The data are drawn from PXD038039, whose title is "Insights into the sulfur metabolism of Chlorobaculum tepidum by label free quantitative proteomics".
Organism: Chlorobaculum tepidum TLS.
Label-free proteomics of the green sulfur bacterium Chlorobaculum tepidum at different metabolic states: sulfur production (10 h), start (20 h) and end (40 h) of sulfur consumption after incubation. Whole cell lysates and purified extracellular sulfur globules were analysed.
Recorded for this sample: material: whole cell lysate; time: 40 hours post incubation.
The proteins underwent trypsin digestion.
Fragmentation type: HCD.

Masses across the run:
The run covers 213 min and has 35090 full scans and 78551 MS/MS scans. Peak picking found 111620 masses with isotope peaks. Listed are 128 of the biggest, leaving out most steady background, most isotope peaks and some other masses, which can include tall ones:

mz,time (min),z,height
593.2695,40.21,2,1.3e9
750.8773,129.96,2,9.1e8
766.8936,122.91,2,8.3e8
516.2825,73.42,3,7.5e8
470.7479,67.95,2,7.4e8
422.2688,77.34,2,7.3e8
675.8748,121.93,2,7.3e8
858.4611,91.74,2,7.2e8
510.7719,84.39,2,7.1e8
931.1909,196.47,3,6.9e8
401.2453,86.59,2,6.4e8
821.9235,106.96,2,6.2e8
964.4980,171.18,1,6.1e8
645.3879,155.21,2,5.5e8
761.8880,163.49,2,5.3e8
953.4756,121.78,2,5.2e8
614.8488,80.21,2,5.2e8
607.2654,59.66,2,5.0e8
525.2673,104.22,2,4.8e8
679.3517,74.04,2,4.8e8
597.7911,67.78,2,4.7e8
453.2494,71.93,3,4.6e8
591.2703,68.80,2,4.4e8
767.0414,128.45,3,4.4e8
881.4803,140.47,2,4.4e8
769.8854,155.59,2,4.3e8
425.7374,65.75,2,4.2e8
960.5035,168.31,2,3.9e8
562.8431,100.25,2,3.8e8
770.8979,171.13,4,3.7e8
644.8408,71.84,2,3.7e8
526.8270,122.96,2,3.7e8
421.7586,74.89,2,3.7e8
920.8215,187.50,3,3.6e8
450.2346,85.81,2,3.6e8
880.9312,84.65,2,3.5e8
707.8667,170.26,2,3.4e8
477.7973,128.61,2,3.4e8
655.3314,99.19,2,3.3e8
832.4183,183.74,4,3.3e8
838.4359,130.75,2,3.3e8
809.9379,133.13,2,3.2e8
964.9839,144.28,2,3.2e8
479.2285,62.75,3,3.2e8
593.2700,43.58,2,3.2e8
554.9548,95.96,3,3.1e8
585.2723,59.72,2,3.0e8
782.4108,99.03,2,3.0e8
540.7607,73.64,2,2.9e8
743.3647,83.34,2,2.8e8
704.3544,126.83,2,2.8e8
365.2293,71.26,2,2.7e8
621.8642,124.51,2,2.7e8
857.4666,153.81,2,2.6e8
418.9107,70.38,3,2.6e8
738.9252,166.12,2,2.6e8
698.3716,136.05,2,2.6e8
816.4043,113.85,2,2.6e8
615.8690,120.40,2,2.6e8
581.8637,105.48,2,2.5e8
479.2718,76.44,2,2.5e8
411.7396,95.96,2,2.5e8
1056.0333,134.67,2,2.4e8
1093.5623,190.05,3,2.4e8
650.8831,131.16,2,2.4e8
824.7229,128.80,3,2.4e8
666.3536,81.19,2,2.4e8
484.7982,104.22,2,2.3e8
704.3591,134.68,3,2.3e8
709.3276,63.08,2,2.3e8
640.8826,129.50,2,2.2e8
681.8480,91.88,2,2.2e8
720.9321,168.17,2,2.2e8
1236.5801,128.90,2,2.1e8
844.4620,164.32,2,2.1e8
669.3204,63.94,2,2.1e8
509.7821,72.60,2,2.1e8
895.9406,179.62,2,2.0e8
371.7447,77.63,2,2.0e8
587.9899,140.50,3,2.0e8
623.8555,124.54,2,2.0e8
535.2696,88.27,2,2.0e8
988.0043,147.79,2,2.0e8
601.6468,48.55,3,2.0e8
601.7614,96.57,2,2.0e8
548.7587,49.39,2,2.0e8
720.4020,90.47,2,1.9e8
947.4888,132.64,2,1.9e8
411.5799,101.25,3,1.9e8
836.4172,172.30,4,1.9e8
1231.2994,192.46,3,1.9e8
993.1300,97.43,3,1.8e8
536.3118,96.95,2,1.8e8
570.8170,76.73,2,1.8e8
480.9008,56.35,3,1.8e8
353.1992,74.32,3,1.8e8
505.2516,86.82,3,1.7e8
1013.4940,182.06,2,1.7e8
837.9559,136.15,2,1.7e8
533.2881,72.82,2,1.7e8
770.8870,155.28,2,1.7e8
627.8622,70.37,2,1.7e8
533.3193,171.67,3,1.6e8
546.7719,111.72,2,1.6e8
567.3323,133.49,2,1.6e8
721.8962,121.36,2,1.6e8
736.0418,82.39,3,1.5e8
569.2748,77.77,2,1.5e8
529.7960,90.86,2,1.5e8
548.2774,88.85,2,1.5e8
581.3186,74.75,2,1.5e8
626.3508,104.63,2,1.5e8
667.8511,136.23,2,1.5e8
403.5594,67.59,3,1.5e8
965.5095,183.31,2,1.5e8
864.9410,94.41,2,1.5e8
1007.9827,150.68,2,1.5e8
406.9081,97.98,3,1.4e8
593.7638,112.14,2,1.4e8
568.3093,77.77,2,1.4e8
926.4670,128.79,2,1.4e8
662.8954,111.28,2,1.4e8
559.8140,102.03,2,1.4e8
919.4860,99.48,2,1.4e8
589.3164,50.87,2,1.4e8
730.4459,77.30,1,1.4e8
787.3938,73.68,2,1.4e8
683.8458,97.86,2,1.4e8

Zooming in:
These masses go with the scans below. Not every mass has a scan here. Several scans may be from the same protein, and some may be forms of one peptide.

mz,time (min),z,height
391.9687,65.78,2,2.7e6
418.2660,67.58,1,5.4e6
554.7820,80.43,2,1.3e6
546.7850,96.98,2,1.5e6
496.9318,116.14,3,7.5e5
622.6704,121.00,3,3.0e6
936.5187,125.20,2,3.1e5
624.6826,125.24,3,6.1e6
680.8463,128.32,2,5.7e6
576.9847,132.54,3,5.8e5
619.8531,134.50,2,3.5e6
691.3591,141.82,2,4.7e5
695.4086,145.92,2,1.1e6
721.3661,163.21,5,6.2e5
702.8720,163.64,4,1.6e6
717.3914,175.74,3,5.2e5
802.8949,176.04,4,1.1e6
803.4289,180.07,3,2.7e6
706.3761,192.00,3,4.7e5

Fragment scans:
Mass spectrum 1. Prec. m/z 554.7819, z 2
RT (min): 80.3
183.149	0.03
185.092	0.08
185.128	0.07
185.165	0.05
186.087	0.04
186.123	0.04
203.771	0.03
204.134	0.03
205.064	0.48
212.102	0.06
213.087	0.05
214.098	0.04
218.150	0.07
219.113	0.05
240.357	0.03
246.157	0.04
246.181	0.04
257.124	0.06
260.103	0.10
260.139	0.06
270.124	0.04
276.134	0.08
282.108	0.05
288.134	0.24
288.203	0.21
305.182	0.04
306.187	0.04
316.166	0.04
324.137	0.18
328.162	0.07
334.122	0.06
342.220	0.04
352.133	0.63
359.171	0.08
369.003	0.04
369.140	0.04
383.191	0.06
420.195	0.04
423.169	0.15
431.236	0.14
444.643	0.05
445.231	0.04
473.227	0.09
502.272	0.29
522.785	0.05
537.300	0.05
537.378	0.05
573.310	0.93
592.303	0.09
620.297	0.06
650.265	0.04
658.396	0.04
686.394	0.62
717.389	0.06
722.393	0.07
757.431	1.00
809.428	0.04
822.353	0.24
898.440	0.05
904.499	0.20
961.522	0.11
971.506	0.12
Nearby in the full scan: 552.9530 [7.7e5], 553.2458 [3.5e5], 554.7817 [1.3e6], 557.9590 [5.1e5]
Ranked matches: {"M(+15.99)GFAIAANAAR": 0.99}
From: Coenzyme A biosynthesis bifunctional protein CoaBC (dfp, Q8KFW3)
Identified fragments: 757.43 -> y(8); 573.31 -> y(6); 352.13 -> b(3); 686.39 -> y(7); 205.06 -> b(2); 502.27 -> y(5); 288.13 -> b(3)-CH4SO; 904.50 -> y(9); 324.14 -> a(3); 423.17 -> b(4); 431.24 -> y(4); 961.52 -> y(10); 276.13 -> int GFA; 359.17 -> b(4)-CH4SO; 185.13 -> int AI; 328.16 -> int AANA; 334.12 -> b(3)-H2O; 257.12 -> int AAN; 219.11 -> int FA; 522.79 -> p-CH4SO^2; 246.16 -> y(2); 186.09 -> int AN

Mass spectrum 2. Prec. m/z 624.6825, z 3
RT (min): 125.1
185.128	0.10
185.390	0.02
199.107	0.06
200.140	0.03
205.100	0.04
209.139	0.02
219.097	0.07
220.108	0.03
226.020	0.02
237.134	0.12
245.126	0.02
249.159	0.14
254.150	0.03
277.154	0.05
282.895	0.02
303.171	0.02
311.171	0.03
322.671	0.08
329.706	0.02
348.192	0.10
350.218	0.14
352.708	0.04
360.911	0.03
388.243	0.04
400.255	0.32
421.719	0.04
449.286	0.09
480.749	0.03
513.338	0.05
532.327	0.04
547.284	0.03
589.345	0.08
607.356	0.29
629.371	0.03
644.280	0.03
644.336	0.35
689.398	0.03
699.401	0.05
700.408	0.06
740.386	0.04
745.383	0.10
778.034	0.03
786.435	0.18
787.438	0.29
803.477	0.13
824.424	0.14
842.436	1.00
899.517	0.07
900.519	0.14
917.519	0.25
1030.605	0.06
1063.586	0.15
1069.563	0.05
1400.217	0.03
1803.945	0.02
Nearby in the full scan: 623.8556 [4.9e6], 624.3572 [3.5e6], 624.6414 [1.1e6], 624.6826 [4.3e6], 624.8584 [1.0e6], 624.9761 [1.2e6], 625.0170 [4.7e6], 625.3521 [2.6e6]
Ranked matches: {"VHLVTGPVNLPTPSGVER": 0.99}
From: Coenzyme A biosynthesis bifunctional protein CoaBC (dfp, Q8KFW3)
Identified fragments: 842.44 -> y(8); 644.34 -> y(6); 607.36 -> b(6); 917.52 -> b(9); 350.22 -> b(3); 824.42 -> y(8)-H2O; 803.48 -> b(8); 237.13 -> b(2); 745.38 -> y(7); 449.29 -> b(4); 589.35 -> b(6)-H2O; 322.67 -> y(6)^2; 899.52 -> b(9)-H2O; 199.11 -> int PT; 1030.61 -> b(10); 1069.56 -> y(10); 352.71 -> b(7)^2; 421.72 -> y(8)^2; 532.33 -> b(5)-H2O; 254.15 -> int GPV; 547.28 -> y(5); 311.17 -> int PVN; 209.14 -> a(2)
Likely co-fragmented peptide: AIYLSADIPGVK [z=2] - 185.13 -> b(2); 348.19 -> b(3); 400.26 -> y(4); 513.34 -> y(5); 699.40 -> y(7); 786.44 -> y(8)

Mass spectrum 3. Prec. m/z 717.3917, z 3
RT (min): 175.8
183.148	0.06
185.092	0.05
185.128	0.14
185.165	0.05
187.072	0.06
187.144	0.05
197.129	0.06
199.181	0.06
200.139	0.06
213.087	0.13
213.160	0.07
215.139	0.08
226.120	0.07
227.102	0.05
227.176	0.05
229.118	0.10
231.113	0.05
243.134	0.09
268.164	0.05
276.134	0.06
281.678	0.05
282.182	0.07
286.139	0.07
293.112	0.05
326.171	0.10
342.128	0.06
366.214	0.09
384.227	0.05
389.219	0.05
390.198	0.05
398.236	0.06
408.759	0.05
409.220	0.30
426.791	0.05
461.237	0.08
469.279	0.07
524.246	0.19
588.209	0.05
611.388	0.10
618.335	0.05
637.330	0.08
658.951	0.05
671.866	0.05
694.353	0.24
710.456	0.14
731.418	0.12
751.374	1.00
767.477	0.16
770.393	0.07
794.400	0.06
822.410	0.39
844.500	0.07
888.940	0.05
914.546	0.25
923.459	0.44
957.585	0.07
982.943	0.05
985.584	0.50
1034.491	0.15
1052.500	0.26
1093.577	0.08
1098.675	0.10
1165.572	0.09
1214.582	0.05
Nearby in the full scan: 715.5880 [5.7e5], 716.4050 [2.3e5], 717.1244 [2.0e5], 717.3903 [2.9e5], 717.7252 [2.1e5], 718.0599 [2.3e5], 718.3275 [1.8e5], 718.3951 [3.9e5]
Ranked matches: {"KLGQLAVGFALETAGGIDYAR": 0.99}
From: Coenzyme A biosynthesis bifunctional protein CoaBC (dfp, Q8KFW3)
Identified fragments: 751.37 -> y(7); 985.58 -> b(10); 923.46 -> y(9); 822.41 -> y(8); 409.22 -> y(3); 1052.50 -> y(10); 914.55 -> b(9); 694.35 -> y(6); 524.25 -> y(4); 767.48 -> b(8); 1034.49 -> y(10)-H2O; 185.13 -> int LA; 710.46 -> b(7); 611.39 -> b(6); 229.12 -> int ID; 1098.68 -> b(11); 243.13 -> int LE; 215.14 -> int LE-CO; 637.33 -> y(5); 461.24 -> int FALE; 282.18 -> b(3)-NH3; 957.59 -> a(10); 770.39 -> y(15)^2; 286.14 -> int GID; 276.13 -> int GFA; 389.22 -> int GFAL

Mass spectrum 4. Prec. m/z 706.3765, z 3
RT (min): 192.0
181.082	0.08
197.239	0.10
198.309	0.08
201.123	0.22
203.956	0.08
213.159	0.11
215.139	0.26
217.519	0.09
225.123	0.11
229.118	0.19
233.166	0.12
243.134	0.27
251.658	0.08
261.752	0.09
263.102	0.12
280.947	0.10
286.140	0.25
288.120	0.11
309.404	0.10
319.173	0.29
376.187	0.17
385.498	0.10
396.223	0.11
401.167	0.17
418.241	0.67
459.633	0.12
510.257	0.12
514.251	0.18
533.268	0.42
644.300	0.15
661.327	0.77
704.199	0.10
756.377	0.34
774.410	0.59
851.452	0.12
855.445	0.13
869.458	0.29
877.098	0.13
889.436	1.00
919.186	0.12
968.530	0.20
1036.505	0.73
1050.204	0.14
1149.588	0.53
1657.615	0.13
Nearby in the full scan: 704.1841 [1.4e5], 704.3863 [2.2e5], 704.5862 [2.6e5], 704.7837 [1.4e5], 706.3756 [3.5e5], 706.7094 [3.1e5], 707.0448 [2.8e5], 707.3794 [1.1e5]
Ranked matches: {"ELLDGLDLVLFDIQDVGSR": 0.99}
From: DUF1343 domain-containing protein (CT2057, Q8KAU5)
Identified fragments: 889.44 -> y(8); 661.33 -> y(6); 1036.51 -> y(9); 418.24 -> y(4); 774.41 -> y(7); 1149.59 -> y(10); 533.27 -> y(5); 756.38 -> b(7); 869.46 -> b(8); 319.17 -> y(3); 243.13 -> b(2); 215.14 -> a(2); 286.14 -> int LDG; 201.12 -> int LD-CO; 968.53 -> b(9); 229.12 -> int LD; 376.19 -> int LFD; 401.17 -> int DGLD; 644.30 -> y(6)-NH3; 510.26 -> b(5)-H2O; 263.10 -> int FD; 851.45 -> b(8)-H2O; 225.12 -> b(2)-H2O; 213.16 -> int LV

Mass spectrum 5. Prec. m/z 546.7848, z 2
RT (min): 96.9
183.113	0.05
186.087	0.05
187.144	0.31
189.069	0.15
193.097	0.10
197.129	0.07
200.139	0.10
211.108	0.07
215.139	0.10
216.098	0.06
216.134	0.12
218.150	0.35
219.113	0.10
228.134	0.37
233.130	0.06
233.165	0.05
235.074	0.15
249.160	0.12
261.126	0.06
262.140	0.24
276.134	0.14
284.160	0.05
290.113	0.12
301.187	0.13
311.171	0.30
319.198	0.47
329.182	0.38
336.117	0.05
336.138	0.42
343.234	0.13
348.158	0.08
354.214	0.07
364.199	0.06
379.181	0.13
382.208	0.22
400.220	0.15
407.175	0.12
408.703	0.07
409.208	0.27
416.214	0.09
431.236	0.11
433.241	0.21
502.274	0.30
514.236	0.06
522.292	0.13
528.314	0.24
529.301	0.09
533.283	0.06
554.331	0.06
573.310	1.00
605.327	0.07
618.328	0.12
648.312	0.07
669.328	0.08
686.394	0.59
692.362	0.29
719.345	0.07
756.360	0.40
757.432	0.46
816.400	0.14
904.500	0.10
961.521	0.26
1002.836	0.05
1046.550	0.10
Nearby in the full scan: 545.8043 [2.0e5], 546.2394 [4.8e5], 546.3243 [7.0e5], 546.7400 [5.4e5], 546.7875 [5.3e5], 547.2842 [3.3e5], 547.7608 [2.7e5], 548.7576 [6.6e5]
Against scan 1, the neutral mass is about 15.99 Da lighter. Recurring here: that scan's y(4), y(5), y(6), y(7), y(8), y(9) and y(10). Shifted by that mass: that scan's b(2) to 189.07, b(3) to 336.14, b(4) to 407.18.
Ranked matches: {"MGFAIAANAAR": 0.99}
From: Coenzyme A biosynthesis bifunctional protein CoaBC (dfp, Q8KFW3)
Identified fragments: 573.31 -> y(6); 686.39 -> y(7); 757.43 -> y(8); 336.14 -> b(3); 502.27 -> y(5); 961.52 -> y(10); 189.07 -> b(2); 276.13 -> int GFA; 379.18 -> a(4); 407.18 -> b(4); 431.24 -> y(4); 904.50 -> y(9)
Likely co-fragmented peptide: DGYSM(+15.99)IFDK [z=2] - 262.14 -> y(2); 336.12 -> b(3); 409.21 -> y(3); 522.29 -> y(4); 669.33 -> y(5); 756.36 -> y(6)

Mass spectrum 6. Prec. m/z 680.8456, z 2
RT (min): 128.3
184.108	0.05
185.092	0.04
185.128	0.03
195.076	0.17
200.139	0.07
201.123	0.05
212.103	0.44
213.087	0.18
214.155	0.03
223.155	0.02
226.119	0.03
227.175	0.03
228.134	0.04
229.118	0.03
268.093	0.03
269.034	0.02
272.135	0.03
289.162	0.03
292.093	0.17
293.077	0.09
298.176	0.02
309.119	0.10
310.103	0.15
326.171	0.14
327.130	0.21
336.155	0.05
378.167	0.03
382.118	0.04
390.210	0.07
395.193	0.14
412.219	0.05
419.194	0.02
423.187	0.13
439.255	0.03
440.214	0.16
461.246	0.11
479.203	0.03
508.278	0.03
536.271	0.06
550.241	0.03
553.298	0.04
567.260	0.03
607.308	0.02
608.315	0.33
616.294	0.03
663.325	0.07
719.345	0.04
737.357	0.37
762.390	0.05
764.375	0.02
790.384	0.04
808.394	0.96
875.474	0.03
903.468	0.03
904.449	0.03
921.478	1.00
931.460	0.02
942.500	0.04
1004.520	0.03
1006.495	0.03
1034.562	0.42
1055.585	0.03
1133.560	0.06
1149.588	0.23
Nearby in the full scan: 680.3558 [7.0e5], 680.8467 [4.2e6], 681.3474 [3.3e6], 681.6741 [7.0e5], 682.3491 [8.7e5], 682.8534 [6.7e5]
Ranked matches: {"NPDILAEFATNR": 0.99}
From: Coenzyme A biosynthesis bifunctional protein CoaBC (dfp, Q8KFW3)
Identified fragments: 921.48 -> y(8); 808.39 -> y(7); 212.10 -> b(2); 1034.56 -> y(9); 737.36 -> y(6); 608.32 -> y(5); 1149.59 -> y(10); 327.13 -> b(3); 213.09 -> int PD; 195.08 -> b(2)-NH3; 440.21 -> b(4); 310.10 -> b(3)-NH3; 326.17 -> int PDI; 423.19 -> b(4)-NH3; 461.25 -> y(4); 309.12 -> b(3)-H2O; 390.21 -> y(3); 536.27 -> b(5)-NH3; 184.11 -> a(2); 412.22 -> a(4); 201.12 -> int DI-CO; 719.35 -> y(6)-H2O; 790.38 -> y(7)-H2O; 553.30 -> b(5); 185.09 -> int PD-CO; 904.45 -> y(8)-NH3; 229.12 -> int DI; 903.47 -> y(8)-H2O; 185.13 -> int LA; 439.26 -> int PDIL; 272.14 -> y(2)-NH3; 289.16 -> y(2); 227.18 -> int IL; 607.31 -> b(6)-NH3; 419.19 -> int AEFA

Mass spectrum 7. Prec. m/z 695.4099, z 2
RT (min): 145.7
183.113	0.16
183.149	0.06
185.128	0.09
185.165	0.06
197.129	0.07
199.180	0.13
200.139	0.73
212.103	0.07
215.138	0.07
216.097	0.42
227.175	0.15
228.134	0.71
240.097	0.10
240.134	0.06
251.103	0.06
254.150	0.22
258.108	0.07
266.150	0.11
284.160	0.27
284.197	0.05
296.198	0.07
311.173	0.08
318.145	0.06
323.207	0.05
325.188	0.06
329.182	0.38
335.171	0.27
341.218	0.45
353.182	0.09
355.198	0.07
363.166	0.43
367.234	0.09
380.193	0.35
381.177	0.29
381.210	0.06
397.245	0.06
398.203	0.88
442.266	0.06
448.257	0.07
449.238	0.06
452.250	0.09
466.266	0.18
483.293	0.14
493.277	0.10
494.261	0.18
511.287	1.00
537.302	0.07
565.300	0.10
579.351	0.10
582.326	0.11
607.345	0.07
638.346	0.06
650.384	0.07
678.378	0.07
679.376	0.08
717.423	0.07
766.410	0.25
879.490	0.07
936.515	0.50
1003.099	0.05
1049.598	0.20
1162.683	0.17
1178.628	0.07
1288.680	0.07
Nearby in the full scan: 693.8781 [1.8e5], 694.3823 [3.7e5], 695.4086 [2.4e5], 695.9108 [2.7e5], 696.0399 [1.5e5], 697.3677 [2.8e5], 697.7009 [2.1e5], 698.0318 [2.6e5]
Ranked matches: {"NILLGISGGIAAYK": 0.99}
From: Coenzyme A biosynthesis bifunctional protein CoaBC (dfp, Q8KFW3)
Identified fragments: 200.14 -> a(2); 228.13 -> b(2); 936.52 -> y(10); 341.22 -> b(3); 766.41 -> y(8); 1049.60 -> y(11); 1162.68 -> y(12); 452.25 -> y(4); 679.38 -> y(7); 879.49 -> y(9); 381.21 -> y(3); 323.21 -> b(3)-H2O; 284.20 -> int LLG

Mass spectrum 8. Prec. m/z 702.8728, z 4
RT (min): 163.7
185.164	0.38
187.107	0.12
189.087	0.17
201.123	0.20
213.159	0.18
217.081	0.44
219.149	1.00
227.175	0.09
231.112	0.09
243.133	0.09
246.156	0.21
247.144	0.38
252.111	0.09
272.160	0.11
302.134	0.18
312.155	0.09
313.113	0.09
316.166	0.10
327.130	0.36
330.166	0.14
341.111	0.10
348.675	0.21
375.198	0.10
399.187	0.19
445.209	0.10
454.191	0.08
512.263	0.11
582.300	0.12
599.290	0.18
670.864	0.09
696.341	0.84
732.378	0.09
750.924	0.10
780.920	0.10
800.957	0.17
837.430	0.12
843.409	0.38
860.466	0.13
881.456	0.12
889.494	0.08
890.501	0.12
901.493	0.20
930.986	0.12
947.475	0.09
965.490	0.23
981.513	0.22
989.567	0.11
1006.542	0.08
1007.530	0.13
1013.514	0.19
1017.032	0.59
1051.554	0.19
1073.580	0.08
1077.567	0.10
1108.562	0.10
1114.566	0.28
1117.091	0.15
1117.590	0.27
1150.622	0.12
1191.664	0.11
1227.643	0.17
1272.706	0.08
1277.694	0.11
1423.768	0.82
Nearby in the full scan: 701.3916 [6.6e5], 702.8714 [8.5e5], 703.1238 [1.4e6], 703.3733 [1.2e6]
Ranked matches: {"FVSELSLATVSNHPVLTGIFPSHEAR": 0.99}
From: Coenzyme A biosynthesis bifunctional protein CoaBC (dfp, Q8KFW3)
Identified fragments: 219.15 -> a(2); 696.34 -> y(6); 1423.77 -> y(13); 1017.03 -> y(19)^2; 217.08 -> int SE; 843.41 -> y(7); 247.14 -> b(2); 185.16 -> int VL-CO; 1114.57 -> y(10); 1117.59 -> y(21)^2 13C; 981.51 -> y(18)^2; 348.68 -> y(6)^2; 246.16 -> y(2); 201.12 -> int LS; 1013.51 -> y(9); 599.29 -> y(5); 213.16 -> int VL; 189.09 -> int SE-CO; 1227.64 -> y(11); 1117.09 -> y(21)^2; 330.17 -> int SEL; 881.46 -> y(16)^2; 930.99 -> y(17)^2; 187.11 -> int VS; 272.16 -> int SLA; 512.26 -> y(4); 445.21 -> b(4)-H2O; 375.20 -> y(3); 316.17 -> b(3)-H2O; 780.92 -> y(14)^2; 243.13 -> int EL; 312.16 -> int SEL-H2O; 252.11 -> int NH; 1073.58 -> y(20)^2

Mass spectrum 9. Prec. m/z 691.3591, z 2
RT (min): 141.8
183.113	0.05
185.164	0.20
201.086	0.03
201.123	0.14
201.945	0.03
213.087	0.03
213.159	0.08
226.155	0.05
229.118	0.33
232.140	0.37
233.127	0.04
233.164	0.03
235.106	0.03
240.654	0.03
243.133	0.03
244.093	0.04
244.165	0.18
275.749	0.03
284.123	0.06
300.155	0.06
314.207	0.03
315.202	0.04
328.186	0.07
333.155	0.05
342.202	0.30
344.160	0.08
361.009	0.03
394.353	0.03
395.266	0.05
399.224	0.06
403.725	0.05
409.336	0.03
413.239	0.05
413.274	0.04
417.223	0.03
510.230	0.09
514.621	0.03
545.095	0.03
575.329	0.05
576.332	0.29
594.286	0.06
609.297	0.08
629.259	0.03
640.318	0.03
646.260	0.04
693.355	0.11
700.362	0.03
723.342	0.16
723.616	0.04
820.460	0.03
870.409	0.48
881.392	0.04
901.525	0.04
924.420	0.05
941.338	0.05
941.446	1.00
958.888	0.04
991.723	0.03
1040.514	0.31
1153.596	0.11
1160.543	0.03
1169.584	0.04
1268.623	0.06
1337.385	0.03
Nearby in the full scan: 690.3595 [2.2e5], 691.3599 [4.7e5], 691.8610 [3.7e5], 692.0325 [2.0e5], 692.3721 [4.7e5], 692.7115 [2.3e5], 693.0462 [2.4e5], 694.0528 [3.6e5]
Ranked matches: {"LDLVAFNVYDGR": 0.99}
From: Coenzyme A biosynthesis bifunctional protein CoaBC (dfp, Q8KFW3)
Identified fragments: 941.45 -> y(8); 870.41 -> y(7); 232.14 -> y(2); 229.12 -> b(2); 1040.51 -> y(9); 342.20 -> b(3); 185.16 -> int LV-CO; 723.34 -> y(6); 201.12 -> a(2); 1153.60 -> y(10); 510.23 -> y(4); 213.16 -> int LV; 609.30 -> y(5); 328.19 -> int DLV; 1268.62 -> y(11); 399.22 -> int DLVA; 333.16 -> int AFN; 924.42 -> y(8)-NH3; 314.21 -> a(3)

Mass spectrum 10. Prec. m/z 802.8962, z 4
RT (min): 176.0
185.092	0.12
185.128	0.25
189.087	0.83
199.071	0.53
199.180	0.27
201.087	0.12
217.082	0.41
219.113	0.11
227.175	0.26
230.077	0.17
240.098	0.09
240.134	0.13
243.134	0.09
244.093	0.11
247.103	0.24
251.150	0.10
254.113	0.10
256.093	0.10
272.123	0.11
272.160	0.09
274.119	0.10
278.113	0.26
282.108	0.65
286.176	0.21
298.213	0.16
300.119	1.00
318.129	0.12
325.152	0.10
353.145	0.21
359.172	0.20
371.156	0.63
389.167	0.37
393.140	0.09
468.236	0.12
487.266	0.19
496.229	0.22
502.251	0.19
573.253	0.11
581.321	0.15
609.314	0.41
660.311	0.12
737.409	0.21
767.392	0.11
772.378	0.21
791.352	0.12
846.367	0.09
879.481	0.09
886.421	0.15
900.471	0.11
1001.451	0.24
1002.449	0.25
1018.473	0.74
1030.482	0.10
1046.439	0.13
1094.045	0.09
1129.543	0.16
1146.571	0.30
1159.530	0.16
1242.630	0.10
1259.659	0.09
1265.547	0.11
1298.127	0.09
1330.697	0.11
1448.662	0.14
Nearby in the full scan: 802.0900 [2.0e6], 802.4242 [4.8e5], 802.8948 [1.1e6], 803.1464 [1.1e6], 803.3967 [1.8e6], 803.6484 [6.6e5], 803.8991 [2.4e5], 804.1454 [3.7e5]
Ranked matches: {"DTTAIIASWEKDEAEFAAIKPNFHLYNN": 0.90}
From: DUF1343 domain-containing protein (CT2057, Q8KAU5)
Identified fragments: 300.12 -> b(3)-H2O; 189.09 -> a(2); 1018.47 -> y(8); 371.16 -> b(4)-H2O; 199.07 -> b(2)-H2O; 217.08 -> b(2); 609.31 -> int PNFHL; 389.17 -> b(4); 1146.57 -> y(9); 199.18 -> int II-CO; 278.11 -> int YN; 227.18 -> int II; 1002.45 -> y(8)-NH3 13C; 185.13 -> int AI; 247.10 -> y(2); 1001.45 -> y(8)-NH3; 496.23 -> int PNFH; 772.38 -> int PNFHLY; 286.18 -> int TAI; 359.17 -> int PNF; 502.25 -> b(5); 487.27 -> int KPNF; 230.08 -> y(2)-NH3; 1129.54 -> y(9)-NH3; 298.21 -> int AII; 201.09 -> int EA; 318.13 -> b(3); 660.31 -> y(5); 1330.70 -> y(11); 219.11 -> int FA; 274.12 -> int SW; 1242.63 -> y(10)-NH3; 251.15 -> int HL; 1259.66 -> y(10); 393.14 -> y(3)-NH3; 272.16 -> int IAS

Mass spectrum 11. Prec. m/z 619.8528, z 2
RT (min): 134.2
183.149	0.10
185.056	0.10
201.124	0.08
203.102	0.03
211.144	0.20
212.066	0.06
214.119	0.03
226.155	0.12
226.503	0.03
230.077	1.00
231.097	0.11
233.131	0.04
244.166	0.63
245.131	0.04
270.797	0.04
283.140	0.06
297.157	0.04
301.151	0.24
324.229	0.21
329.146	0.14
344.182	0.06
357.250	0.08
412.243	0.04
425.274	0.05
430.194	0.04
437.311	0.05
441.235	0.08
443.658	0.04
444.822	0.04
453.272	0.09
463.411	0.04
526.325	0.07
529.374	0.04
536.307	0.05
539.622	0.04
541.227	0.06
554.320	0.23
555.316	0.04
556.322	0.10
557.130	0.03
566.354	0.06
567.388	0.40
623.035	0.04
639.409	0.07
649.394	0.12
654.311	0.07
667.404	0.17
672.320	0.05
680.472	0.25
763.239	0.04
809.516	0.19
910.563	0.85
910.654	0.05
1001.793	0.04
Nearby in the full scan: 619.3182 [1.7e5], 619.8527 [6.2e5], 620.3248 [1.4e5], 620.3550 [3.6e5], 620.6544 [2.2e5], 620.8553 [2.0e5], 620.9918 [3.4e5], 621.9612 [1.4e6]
Ranked matches: {"DGGVTELPLLPK": 0.99}
From: Coenzyme A biosynthesis bifunctional protein CoaBC (dfp, Q8KFW3)
Identified fragments: 230.08 -> b(3); 910.56 -> y(8); 244.17 -> y(2); 567.39 -> y(5); 680.47 -> y(6); 301.15 -> a(4); 324.23 -> int LPL; 211.14 -> int LP; 809.52 -> y(7); 329.15 -> b(4); 226.16 -> y(2)-H2O; 231.10 -> int TE; 183.15 -> int LP-CO; 453.27 -> int ELPL; 201.12 -> int VT; 357.25 -> y(3); 441.24 -> int TELP; 654.31 -> b(7)-H2O; 212.07 -> b(3)-H2O; 344.18 -> int TEL; 541.23 -> b(6)-H2O; 672.32 -> b(7); 437.31 -> int LPLL; 430.19 -> b(5); 214.12 -> int GGV; 203.10 -> int TE-CO

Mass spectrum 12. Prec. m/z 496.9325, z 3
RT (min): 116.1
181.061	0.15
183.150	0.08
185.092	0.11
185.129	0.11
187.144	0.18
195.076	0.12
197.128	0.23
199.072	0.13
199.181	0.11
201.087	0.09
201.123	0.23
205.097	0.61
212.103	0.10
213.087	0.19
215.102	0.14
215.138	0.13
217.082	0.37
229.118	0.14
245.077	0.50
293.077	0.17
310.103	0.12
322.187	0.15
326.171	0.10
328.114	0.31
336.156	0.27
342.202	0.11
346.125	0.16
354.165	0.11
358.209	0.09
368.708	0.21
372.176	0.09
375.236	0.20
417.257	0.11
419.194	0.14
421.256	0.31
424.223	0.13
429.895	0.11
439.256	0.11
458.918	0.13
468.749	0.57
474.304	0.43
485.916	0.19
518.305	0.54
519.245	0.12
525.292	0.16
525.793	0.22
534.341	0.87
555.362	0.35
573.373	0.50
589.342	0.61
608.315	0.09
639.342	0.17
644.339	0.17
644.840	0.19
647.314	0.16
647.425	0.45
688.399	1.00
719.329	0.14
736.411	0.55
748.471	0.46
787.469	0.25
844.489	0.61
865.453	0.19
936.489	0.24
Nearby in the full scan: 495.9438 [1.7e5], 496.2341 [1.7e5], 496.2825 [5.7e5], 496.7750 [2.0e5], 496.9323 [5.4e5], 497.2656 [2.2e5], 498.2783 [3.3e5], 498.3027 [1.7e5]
Against scan 6, this peptide measures about 128.10 Da heavier. Shared peaks include scan 6's b(2). Shifted by that mass: that scan's y(2) to 417.26 (y(3) here), y(3) to 518.31 (y(4) here), y(4) to 589.34 (y(5) here), y(5) to 736.41 (y(6) here), y(6) to 865.45 (y(7) here).
Ranked matches: {"NPDILAEFATNRK": 0.99}
From: Coenzyme A biosynthesis bifunctional protein CoaBC (dfp, Q8KFW3)
Identified fragments: 589.34 -> y(5); 468.75 -> y(8)^2; 736.41 -> y(6); 518.31 -> y(4); 936.49 -> y(8); 368.71 -> y(6)^2; 865.45 -> y(7); 639.34 -> y(11)^2; 525.29 -> y(9)^2; 458.92 -> y(12)^3; 424.22 -> y(7)-H2O^2; 195.08 -> b(2)-NH3; 310.10 -> b(3)-NH3; 342.20 -> int DIL; 439.26 -> int PDIL; 417.26 -> y(3); 212.10 -> b(2); 326.17 -> int PDI
Likely co-fragmented peptide: FGVDVVSIR [z=2] - 205.10 -> b(2); 375.24 -> y(3); 419.19 -> b(4); 474.30 -> y(4); 573.37 -> y(5); 688.40 -> y(6); 787.47 -> y(7); 844.49 -> y(8)

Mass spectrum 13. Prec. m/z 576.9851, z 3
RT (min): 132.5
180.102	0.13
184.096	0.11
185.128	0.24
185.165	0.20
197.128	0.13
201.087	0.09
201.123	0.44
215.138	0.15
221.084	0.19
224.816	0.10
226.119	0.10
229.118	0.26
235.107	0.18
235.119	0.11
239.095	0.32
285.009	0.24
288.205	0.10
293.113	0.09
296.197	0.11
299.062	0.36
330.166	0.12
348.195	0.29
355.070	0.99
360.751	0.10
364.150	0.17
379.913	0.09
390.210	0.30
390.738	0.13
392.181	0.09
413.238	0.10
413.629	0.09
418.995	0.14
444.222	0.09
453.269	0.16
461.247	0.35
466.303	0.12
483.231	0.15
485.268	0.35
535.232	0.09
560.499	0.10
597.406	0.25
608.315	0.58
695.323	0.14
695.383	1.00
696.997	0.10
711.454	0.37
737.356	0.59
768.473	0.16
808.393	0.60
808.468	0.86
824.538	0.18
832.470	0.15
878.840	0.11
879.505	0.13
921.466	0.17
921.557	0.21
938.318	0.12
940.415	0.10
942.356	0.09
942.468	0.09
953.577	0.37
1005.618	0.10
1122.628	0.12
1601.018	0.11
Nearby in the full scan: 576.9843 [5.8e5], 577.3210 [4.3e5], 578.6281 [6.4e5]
Relative to scan 6, the neutral mass is about 368.26 Da heavier. Shared peaks include scan 6's y(3), y(4), y(5), y(6) and y(7). Shifted by that mass: scan 6's b(3) to 695.38 (b(6) here), b(4) to 808.47 (b(7) here), b(5) to 921.56 (b(8) here).
Ranked matches: {"LVRNPDILAEFATNR": 0.99}
From: Coenzyme A biosynthesis bifunctional protein CoaBC (dfp, Q8KFW3)
Identified fragments: 695.38 -> b(6); 808.47 -> b(7); 808.39 -> y(7); 737.36 -> y(6); 608.32 -> y(5); 461.25 -> y(4); 390.21 -> y(3); 348.20 -> b(6)^2; 921.56 -> b(8); 185.17 -> a(2); 483.23 -> int RNPD; 413.24 -> int DILA; 444.22 -> y(4)-NH3

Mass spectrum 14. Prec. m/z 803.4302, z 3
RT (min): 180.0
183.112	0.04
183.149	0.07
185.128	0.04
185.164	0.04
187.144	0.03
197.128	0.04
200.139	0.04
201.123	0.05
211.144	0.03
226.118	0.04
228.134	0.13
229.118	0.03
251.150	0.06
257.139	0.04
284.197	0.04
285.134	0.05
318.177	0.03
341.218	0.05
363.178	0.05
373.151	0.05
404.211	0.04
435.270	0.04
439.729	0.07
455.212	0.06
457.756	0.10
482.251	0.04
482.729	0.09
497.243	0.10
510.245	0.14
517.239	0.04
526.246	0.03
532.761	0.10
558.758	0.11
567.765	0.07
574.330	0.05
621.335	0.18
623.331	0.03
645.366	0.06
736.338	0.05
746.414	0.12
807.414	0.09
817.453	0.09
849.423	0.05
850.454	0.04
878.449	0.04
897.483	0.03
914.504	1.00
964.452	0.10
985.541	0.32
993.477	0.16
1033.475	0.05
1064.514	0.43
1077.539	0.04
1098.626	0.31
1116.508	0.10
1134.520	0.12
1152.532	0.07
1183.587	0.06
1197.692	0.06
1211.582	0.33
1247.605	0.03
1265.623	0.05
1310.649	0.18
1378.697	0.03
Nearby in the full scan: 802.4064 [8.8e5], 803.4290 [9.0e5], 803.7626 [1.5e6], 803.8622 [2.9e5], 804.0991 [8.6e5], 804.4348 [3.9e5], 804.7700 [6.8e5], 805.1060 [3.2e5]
Ranked matches: {"HIALGEWADAFVIAPATANTLAR": 0.99}
From: Coenzyme A biosynthesis bifunctional protein CoaBC (dfp, Q8KFW3)
Identified fragments: 914.50 -> y(9); 1064.51 -> b(10); 1211.58 -> b(11); 985.54 -> y(10); 1098.63 -> y(11); 1310.65 -> b(12); 621.34 -> b(6); 993.48 -> b(9); 746.41 -> y(7); 497.24 -> b(9)^2; 457.76 -> y(9)^2; 532.76 -> b(10)^2; 807.41 -> b(7); 817.45 -> y(8); 439.73 -> b(8)^2; 645.37 -> y(6); 1197.69 -> y(12); 251.15 -> b(2); 1183.59 -> a(11); 574.33 -> y(5); 373.15 -> int GEW; 284.20 -> int VIA; 878.45 -> b(8); 404.21 -> b(7)^2; 850.45 -> a(8); 185.13 -> int IA; 435.27 -> b(4); 897.48 -> y(9)-NH3

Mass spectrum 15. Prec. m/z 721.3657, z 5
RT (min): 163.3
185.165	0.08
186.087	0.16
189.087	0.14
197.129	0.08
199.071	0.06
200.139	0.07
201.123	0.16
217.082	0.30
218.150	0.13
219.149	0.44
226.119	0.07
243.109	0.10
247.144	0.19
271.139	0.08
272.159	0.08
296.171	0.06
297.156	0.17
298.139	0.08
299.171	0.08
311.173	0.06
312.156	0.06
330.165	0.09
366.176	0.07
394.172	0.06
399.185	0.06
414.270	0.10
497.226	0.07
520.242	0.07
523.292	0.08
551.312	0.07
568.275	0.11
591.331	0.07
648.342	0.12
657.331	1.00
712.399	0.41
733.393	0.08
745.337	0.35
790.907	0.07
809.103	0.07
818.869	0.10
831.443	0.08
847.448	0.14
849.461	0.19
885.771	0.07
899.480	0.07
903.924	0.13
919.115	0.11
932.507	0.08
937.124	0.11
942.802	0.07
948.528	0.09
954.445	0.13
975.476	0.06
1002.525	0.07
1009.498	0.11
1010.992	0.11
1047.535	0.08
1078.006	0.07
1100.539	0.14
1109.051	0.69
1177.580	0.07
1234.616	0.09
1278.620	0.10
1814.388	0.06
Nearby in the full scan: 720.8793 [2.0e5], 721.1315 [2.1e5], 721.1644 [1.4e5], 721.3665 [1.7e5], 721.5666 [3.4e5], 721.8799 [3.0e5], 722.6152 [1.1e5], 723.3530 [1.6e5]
Ranked matches: {"FVSELSLATVSNHPVLTGIFPSHEAREDEYTR via the M+1 peak": 0.90}
From: Coenzyme A biosynthesis bifunctional protein CoaBC (dfp, Q8KFW3)
Identified fragments: 1109.05 -> y(19)^2; 219.15 -> a(2); 745.34 -> y(12)^2; 247.14 -> b(2); 1100.54 -> y(19)-NH3^2; 847.45 -> b(8); 954.45 -> y(16)^2; 903.92 -> y(15)^2; 919.12 -> y(24)^3; 1010.99 -> y(17)^2; 568.28 -> y(4); 1009.50 -> y(27)^3; 818.87 -> y(13)^2; 330.17 -> int SEL; 1234.62 -> y(21)^2; 272.16 -> int SLA; 1177.58 -> y(20)^2; 942.80 -> y(25)^3; 520.24 -> y(8)^2; 497.23 -> y(12)^3; 312.16 -> int SEL-H2O

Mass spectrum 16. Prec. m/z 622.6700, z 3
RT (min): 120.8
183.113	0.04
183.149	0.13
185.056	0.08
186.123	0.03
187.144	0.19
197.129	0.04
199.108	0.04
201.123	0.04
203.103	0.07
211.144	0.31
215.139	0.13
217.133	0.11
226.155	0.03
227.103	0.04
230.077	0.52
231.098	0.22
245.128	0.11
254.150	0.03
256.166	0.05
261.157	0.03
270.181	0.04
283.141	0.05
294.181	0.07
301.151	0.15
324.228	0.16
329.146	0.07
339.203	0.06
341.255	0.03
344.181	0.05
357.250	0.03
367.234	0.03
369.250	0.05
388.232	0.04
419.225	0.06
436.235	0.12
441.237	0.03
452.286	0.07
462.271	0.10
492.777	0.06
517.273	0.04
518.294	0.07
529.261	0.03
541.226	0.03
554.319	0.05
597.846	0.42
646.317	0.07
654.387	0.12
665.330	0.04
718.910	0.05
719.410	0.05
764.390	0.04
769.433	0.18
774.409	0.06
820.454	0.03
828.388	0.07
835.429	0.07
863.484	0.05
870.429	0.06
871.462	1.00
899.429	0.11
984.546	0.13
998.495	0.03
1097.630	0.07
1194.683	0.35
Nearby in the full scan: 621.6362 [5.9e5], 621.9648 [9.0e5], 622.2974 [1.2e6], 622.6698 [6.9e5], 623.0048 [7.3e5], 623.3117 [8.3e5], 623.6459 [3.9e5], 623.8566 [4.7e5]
Against scan 11, this peptide measures about 627.30 Da heavier. The peaks in common include scan 11's b(3) and b(4). Shifted by that mass: scan 11's y(2) to 871.46 (y(8) here), y(3) to 984.55 (y(9) here), y(5) to 1194.68 (y(11) here).
Ranked matches: {"DGGVTELPLLPKEEAAAR": 0.99}
From: Coenzyme A biosynthesis bifunctional protein CoaBC (dfp, Q8KFW3)
Identified fragments: 871.46 -> y(8); 230.08 -> b(3); 597.85 -> y(11)^2; 1194.68 -> y(11); 211.14 -> int LP; 231.10 -> int TE; 769.43 -> y(14)^2; 324.23 -> int LPL; 301.15 -> a(4); 183.15 -> int LP-CO; 984.55 -> y(9); 654.39 -> y(12)^2; 436.24 -> y(8)^2; 203.10 -> int TE-CO; 329.15 -> b(4); 1097.63 -> y(10); 646.32 -> y(6); 492.78 -> y(9)^2; 774.41 -> y(7); 344.18 -> int TEL; 719.41 -> y(13)^2 13C; 718.91 -> y(13)^2; 517.27 -> y(5); 201.12 -> int VT; 388.23 -> y(4); 183.11 -> int VT-H2O; 226.16 -> int PK; 541.23 -> b(6)-H2O; 441.24 -> int TELP
Likely co-fragmented peptide: LTDAQVGNAVAYM(+15.99)VGQSK [z=3] - 215.14 -> b(2); 419.23 -> y(4); 518.29 -> y(5); 529.26 -> b(5); 665.33 -> y(6); 828.39 -> y(7); 870.43 -> b(9); 899.43 -> y(8); 998.50 -> y(9)

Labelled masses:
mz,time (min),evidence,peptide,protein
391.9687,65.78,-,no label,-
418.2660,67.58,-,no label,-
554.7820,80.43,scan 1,M(+15.99)GFAIAANAAR,dfp
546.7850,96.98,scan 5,MGFAIAANAAR,dfp
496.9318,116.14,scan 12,NPDILAEFATNRK,dfp
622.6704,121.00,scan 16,DGGVTELPLLPKEEAAAR,dfp
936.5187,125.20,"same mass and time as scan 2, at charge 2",VHLVTGPVNLPTPSGVER,dfp
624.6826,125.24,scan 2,VHLVTGPVNLPTPSGVER,dfp
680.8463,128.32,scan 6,NPDILAEFATNR,dfp
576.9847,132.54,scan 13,LVRNPDILAEFATNR,dfp
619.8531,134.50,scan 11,DGGVTELPLLPK,dfp
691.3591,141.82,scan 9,LDLVAFNVYDGR,dfp
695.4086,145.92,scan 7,NILLGISGGIAAYK,dfp
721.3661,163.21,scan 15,FVSELSLATVSNHPVLTGIFPSHEAREDEYTR via the M+1 peak,dfp
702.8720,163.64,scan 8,FVSELSLATVSNHPVLTGIFPSHEAR,dfp
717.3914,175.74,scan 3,KLGQLAVGFALETAGGIDYAR,dfp
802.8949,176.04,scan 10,DTTAIIASWEKDEAEFAAIKPNFHLYNN,DUF1343 domain-containing protein (Q8KAU5)
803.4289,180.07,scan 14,HIALGEWADAFVIAPATANTLAR,dfp
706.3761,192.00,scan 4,ELLDGLDLVLFDIQDVGSR,DUF1343 domain-containing protein (Q8KAU5)

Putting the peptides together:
- Scans 1, 2, 3, 5, 6, 7, 8, 9, 11, 12, 13, 14, 15 and 16: 13 peptides of Coenzyme A biosynthesis bifunctional protein CoaBC (dfp, Q8KFW3). These scans cover residues 6-19, 45-99, 222-232, 237-254, 307-342, 350-361 and 378-395 of its 406 residues.
- Scans 4 and 10: 2 peptides of DUF1343 domain-containing protein (CT2057, Q8KAU5). These scans cover residues 94-112 and 361-388 of its 388 residues.